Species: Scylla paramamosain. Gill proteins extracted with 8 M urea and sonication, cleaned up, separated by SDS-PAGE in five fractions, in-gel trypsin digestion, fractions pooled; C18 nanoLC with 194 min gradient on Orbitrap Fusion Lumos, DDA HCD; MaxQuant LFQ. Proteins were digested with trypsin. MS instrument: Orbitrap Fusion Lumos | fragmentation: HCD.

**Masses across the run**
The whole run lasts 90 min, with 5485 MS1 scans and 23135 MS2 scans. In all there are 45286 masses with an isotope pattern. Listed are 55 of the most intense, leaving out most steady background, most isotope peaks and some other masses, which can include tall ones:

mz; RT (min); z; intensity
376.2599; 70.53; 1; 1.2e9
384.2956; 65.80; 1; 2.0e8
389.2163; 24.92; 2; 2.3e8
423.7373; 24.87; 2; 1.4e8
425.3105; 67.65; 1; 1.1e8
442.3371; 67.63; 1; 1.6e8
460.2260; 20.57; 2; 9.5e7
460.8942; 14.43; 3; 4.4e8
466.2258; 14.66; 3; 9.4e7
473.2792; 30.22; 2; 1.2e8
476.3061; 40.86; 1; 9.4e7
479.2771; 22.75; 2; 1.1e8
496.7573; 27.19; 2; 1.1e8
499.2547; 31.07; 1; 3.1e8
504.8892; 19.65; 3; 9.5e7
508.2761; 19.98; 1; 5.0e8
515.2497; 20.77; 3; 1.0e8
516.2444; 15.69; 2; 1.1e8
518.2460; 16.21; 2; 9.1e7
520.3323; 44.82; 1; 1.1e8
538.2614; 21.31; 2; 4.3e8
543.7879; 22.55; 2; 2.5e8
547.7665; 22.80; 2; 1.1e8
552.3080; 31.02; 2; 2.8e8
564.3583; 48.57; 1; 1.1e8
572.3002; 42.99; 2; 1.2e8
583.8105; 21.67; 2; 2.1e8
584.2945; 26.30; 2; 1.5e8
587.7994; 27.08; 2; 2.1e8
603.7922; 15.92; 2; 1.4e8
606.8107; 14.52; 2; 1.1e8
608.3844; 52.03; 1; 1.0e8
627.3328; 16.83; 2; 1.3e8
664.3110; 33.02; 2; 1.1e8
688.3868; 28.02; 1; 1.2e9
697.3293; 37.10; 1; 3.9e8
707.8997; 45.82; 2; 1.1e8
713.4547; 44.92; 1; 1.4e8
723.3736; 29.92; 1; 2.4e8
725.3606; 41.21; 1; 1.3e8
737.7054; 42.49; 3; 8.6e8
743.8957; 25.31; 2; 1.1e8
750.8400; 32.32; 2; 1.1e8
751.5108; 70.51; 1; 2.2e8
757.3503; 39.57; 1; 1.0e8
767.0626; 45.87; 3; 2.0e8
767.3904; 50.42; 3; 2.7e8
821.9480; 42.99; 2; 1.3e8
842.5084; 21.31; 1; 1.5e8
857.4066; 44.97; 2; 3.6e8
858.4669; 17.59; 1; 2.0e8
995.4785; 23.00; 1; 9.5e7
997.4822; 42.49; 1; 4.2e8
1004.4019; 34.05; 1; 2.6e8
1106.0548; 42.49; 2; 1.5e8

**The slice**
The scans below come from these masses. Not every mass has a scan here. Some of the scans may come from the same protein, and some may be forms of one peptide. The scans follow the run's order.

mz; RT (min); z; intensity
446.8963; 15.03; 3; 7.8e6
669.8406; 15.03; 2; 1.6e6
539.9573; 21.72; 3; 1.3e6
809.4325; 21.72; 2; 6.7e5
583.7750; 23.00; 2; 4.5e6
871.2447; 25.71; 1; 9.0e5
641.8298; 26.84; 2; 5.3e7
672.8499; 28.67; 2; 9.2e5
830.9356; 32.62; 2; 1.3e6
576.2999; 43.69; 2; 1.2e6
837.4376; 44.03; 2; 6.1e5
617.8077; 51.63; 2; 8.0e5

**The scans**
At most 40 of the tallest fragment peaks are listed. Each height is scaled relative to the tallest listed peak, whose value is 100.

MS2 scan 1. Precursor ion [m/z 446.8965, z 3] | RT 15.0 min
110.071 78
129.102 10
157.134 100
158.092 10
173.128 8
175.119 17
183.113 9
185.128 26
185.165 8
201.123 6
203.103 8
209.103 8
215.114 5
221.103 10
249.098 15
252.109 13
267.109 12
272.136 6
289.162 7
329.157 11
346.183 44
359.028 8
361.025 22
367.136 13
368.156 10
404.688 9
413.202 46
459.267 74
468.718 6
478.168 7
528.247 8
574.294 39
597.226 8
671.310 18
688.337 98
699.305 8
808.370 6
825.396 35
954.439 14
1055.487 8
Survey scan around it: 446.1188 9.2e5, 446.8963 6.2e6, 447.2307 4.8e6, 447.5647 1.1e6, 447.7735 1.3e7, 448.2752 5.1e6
Best candidate: ALVTEHNDLGGGR
Confidence in the match: firm, 99%
Runners-up: -
From: F-actin-capping protein subunit alpha (O3P69_001725, A0AAW0V3D4)
Marked peaks:
a2 157.134
y7 688.337
imm(H) 110.071
y5 459.267
y8²⁺ 413.202
y4 346.183
y6 574.294
y8 825.396
b2 185.128
y7-NH3 671.310
y1 175.119
internal-EH-H2O 249.098
y9 954.439
internal-HND 367.136
internal-HN 252.109
internal-EH 267.109
y4-NH3 329.157
y1-NH3 158.092
internal-TEH 368.156
internal-VT-H2O 183.113
y8-NH3²⁺ 404.688
internal-VT-CO 173.128
y10²⁺ 528.247
y10 1055.487
y3 289.162
internal-VT 201.123
y9-H2O²⁺ 468.718
y3-NH3 272.136
y8-NH3 808.370
y2-NH3 215.114

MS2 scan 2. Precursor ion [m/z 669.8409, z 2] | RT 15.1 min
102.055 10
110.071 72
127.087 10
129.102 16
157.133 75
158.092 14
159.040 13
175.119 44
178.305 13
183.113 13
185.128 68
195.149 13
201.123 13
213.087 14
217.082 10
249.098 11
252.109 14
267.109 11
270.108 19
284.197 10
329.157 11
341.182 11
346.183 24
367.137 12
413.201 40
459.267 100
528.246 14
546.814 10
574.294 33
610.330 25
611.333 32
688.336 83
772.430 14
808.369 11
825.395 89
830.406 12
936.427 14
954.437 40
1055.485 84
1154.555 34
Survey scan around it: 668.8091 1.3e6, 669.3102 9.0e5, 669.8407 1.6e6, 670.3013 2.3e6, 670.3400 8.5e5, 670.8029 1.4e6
The same neutral mass as scan 1, in a different charge state and at about the same time. Recurring here: scan 1's y5, y6, y7, y8, y8²⁺, y9, y10 and y10²⁺.
Best candidate: ALVTEHNDLGGGR
Confidence in the match: firm, 99%
Runners-up: -
From: F-actin-capping protein subunit alpha (O3P69_001725, A0AAW0V3D4)
Marked peaks:
y5 459.267
y8 825.395
y10 1055.485
y7 688.336
a2 157.133
imm(H) 110.071
b2 185.128
y1 175.119
y9 954.437
y8²⁺ 413.201
y11 1154.555
y6 574.294
y4 346.183
y1-NH3 158.092
internal-HN 252.109
y10²⁺ 528.246
y9-H2O 936.427
internal-VT-H2O 183.113
internal-VT 201.123
internal-HND 367.137
internal-EH 267.109
internal-EH-H2O 249.098
y4-NH3 329.157
y8-NH3 808.369
imm(E) 102.055
b3 284.197

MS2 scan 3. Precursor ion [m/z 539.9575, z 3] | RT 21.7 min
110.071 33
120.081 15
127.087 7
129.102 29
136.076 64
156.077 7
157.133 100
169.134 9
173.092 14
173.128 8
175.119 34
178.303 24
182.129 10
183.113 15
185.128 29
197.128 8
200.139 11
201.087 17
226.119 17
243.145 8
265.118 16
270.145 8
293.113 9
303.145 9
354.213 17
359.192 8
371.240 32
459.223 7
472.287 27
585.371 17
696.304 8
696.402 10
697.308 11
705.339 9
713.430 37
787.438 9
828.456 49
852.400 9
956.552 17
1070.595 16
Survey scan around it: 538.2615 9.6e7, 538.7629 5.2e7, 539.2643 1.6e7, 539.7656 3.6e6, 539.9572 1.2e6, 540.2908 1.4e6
Best candidate: AIAEYNKDQLTPVR
Confidence in the match: firm, 99%
Runners-up: -
From: F-actin-capping protein subunit alpha (O3P69_001725, A0AAW0V3D4)
Marked peaks:
a2 157.133
imm(Y) 136.076
y7 828.456
y6 713.430
y1 175.119
y3 371.240
b2 185.128
y4 472.287
y5 585.371
internal-AE 201.087
y8 956.552
y3-NH3 354.213
y9 1070.595
internal-EY-CO 265.118
internal-AE-CO 173.092
y6-NH3 696.402
internal-EY 293.113
internal-PV-CO 169.134
internal-PV 197.128
internal-NK 243.145

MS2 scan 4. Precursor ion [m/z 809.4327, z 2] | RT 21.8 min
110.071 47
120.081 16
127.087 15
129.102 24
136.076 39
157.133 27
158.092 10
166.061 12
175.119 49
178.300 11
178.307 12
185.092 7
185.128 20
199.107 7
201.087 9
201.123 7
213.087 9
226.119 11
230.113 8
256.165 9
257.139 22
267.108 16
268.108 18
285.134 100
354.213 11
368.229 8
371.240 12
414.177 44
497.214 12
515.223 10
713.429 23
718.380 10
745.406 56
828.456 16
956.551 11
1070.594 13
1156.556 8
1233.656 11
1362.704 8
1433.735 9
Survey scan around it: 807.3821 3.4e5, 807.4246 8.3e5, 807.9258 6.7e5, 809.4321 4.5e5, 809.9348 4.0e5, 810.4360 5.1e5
The same neutral mass as scan 3, in a different charge state and at about the same time. The peaks in common include scan 3's b2, y1, y3, y6, y7, y8 and y9.
Best candidate: AIAEYNKDQLTPVR
Confidence in the match: firm, 99%
Runners-up: -
From: F-actin-capping protein subunit alpha (O3P69_001725, A0AAW0V3D4)
Marked peaks:
y1 175.119
imm(Y) 136.076
a2 157.133
y6 713.429
b2 185.128
y7 828.456
y9 1070.594
y3 371.240
y10 1233.656
y3-NH3 354.213
y8 956.551
y1-NH3 158.092
b3 256.165
y12 1433.735
y11 1362.704

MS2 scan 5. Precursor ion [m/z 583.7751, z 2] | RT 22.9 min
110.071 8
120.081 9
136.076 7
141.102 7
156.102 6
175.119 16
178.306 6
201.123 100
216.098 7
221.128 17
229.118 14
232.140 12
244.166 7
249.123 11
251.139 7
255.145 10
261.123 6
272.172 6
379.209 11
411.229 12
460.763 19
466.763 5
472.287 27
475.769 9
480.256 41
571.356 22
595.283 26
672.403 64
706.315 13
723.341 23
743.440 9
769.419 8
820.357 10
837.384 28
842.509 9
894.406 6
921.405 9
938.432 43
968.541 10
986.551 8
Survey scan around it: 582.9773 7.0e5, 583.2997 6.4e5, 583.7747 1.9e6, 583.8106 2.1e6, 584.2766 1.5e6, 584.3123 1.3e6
Best candidate: DITNQDTFGR
Confidence in the match: firm, 99%
Runners-up: -
From: small monomeric GTPase (O3P69_009528, A0AAW0STW1)
Marked peaks:
a2 201.123
y8 938.432
y4 480.256
y7 837.384
y5 595.283
y6 723.341
internal-TF-CO 221.128
y1 175.119
b2 229.118
y6-NH3 706.315
y2 232.140
internal-TF 249.123
y3 379.209
y7-NH3 820.357
imm(F) 120.081
y8-NH3 921.405
internal-TN 216.098

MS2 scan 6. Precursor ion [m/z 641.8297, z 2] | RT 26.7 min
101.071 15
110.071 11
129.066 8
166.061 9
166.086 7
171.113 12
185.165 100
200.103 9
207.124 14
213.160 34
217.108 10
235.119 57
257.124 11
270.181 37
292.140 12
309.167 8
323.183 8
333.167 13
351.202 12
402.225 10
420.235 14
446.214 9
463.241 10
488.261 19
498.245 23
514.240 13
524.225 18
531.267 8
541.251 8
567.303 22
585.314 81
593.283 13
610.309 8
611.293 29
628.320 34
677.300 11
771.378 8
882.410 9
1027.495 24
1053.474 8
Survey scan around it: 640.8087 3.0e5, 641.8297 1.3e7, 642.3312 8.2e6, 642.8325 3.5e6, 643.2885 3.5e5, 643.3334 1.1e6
Best candidate: no confident match

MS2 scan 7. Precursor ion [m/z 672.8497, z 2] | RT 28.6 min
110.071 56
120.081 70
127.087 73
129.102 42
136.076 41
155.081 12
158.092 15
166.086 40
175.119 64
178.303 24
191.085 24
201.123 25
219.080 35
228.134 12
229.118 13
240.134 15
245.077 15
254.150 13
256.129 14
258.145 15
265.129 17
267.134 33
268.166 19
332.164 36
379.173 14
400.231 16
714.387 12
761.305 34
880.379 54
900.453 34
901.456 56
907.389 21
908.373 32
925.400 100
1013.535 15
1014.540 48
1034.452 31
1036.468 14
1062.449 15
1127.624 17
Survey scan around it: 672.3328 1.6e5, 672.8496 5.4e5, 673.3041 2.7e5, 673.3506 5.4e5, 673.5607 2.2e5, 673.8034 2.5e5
Best candidate: M(ox)ALLGENSPAGIR
Confidence in the match: good, 85%
Runners-up: -
From: Peptidase S1 domain-containing protein (O3P69_007128, A0AAW0V5M2)
Marked peaks:
y1 175.119
b3 332.164
b2 219.080
y9 900.453
a2 191.085
b3-CH4SO 268.166
y10 1013.535
y1-NH3 158.092
b2-CH4SO 155.081
y7 714.387

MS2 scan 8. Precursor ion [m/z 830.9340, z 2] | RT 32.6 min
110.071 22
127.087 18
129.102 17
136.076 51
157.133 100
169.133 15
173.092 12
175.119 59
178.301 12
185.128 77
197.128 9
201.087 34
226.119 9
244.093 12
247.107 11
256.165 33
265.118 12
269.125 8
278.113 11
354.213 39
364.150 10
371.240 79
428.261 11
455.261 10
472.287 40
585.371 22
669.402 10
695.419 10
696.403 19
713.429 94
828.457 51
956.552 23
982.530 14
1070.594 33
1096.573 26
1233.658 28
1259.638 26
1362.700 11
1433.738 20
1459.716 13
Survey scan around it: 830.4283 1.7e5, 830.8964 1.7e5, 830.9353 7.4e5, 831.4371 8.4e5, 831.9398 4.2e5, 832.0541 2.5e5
Best candidate: unidentified

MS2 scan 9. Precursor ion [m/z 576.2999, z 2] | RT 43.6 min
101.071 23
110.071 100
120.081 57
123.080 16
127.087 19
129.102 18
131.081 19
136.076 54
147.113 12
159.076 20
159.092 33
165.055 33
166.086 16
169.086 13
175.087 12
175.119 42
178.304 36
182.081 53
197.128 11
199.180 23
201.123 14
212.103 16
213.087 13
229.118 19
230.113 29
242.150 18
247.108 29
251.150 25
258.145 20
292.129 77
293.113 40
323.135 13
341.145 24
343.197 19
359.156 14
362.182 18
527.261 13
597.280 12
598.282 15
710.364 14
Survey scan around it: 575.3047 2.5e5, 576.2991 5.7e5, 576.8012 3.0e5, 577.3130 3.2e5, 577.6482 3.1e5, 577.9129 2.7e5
Best candidate: SAVETQLIQY
Confidence in the match: tentative, 60%
Runners-up: -
From: F-actin-capping protein subunit alpha (O3P69_001725, A0AAW0V3D4), if the peptide is right
Marked peaks:
y2-H2O 292.129
imm(Y) 136.076
y1 182.081
y2-NH3 293.113
internal-ETQ-H2O 341.145
imm(Q) 101.071
b3 258.145
b2 159.076
a2 131.081
internal-TQL 343.197
b6-H2O 598.282
internal-ETQ 359.156

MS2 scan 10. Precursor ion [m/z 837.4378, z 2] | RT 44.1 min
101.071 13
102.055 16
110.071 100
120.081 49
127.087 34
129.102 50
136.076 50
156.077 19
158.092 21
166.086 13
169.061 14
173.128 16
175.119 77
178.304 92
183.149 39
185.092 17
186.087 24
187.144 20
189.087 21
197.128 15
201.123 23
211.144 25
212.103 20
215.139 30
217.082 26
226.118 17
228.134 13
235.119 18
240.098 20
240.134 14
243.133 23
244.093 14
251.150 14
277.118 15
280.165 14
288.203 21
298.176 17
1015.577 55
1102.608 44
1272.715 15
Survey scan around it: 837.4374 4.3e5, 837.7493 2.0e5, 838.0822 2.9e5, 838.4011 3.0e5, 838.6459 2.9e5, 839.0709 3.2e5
Best candidate: SENAGLSPISTVTELR
Confidence in the match: good, 90%
Runners-up: -
From: T-complex protein 1 subunit delta (O3P69_003901, A0AAW0UE47)
Marked peaks:
y1 175.119
y9 1015.577
y10 1102.608
b2 217.082
a2 189.087
y2 288.203
y1-NH3 158.092
internal-LSP 298.176
imm(E) 102.055
y12 1272.715
internal-LSP-H2O 280.165

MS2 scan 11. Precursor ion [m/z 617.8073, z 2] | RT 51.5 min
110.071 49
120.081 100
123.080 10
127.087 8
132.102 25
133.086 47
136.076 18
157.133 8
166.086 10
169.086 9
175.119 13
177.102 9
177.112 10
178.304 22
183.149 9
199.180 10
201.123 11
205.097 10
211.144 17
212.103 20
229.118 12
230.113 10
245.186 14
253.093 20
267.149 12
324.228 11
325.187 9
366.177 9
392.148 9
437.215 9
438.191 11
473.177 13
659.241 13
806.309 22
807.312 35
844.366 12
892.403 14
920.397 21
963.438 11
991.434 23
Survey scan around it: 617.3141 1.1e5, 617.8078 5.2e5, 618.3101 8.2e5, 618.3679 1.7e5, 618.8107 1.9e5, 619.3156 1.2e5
Best candidate: FGEGYHDLALL
Confidence in the match: tentative, 60%
Runners-up: -
From: Peptidase S1 domain-containing protein (O3P69_007128, A0AAW0V5M2), if the peptide is right
Marked peaks:
imm(F) 120.081
imm(H) 110.071
y1 132.102
b7 806.309
imm(Y) 136.076
y2 245.186
internal-GYHD 473.177
b2 205.097
internal-HDL 366.177
a2 177.102
internal-HDLA 437.215

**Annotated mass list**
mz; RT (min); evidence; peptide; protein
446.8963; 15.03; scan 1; ALVTEHNDLGGGR; F-actin-capping protein subunit alpha (A0AAW0V3D4)
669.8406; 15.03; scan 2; ALVTEHNDLGGGR; F-actin-capping protein subunit alpha (A0AAW0V3D4)
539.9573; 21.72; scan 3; AIAEYNKDQLTPVR; F-actin-capping protein subunit alpha (A0AAW0V3D4)
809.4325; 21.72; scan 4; AIAEYNKDQLTPVR; F-actin-capping protein subunit alpha (A0AAW0V3D4)
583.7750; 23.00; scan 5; DITNQDTFGR; small monomeric GTPase (A0AAW0STW1)
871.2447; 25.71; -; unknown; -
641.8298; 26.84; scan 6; unknown; -
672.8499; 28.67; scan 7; M(ox)ALLGENSPAGIR; Peptidase S1 domain-containing protein (A0AAW0V5M2)
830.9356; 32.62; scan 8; unknown; -
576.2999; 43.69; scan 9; SAVETQLIQY (uncertain); F-actin-capping protein subunit alpha (A0AAW0V3D4), if the peptide is right
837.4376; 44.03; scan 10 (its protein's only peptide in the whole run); SENAGLSPISTVTELR; T-complex protein 1 subunit delta (A0AAW0UE47) (rests on one peptide)
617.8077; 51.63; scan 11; FGEGYHDLALL (uncertain); Peptidase S1 domain-containing protein (A0AAW0V5M2), if the peptide is right

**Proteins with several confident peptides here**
- Scans 1, 2, 3 and 4: 2 peptides of F-actin-capping protein subunit alpha (O3P69_001725, A0AAW0V3D4). These scans cover residues 54-67 and 75-87 of its 287 residues. Scan 9 may belong here too.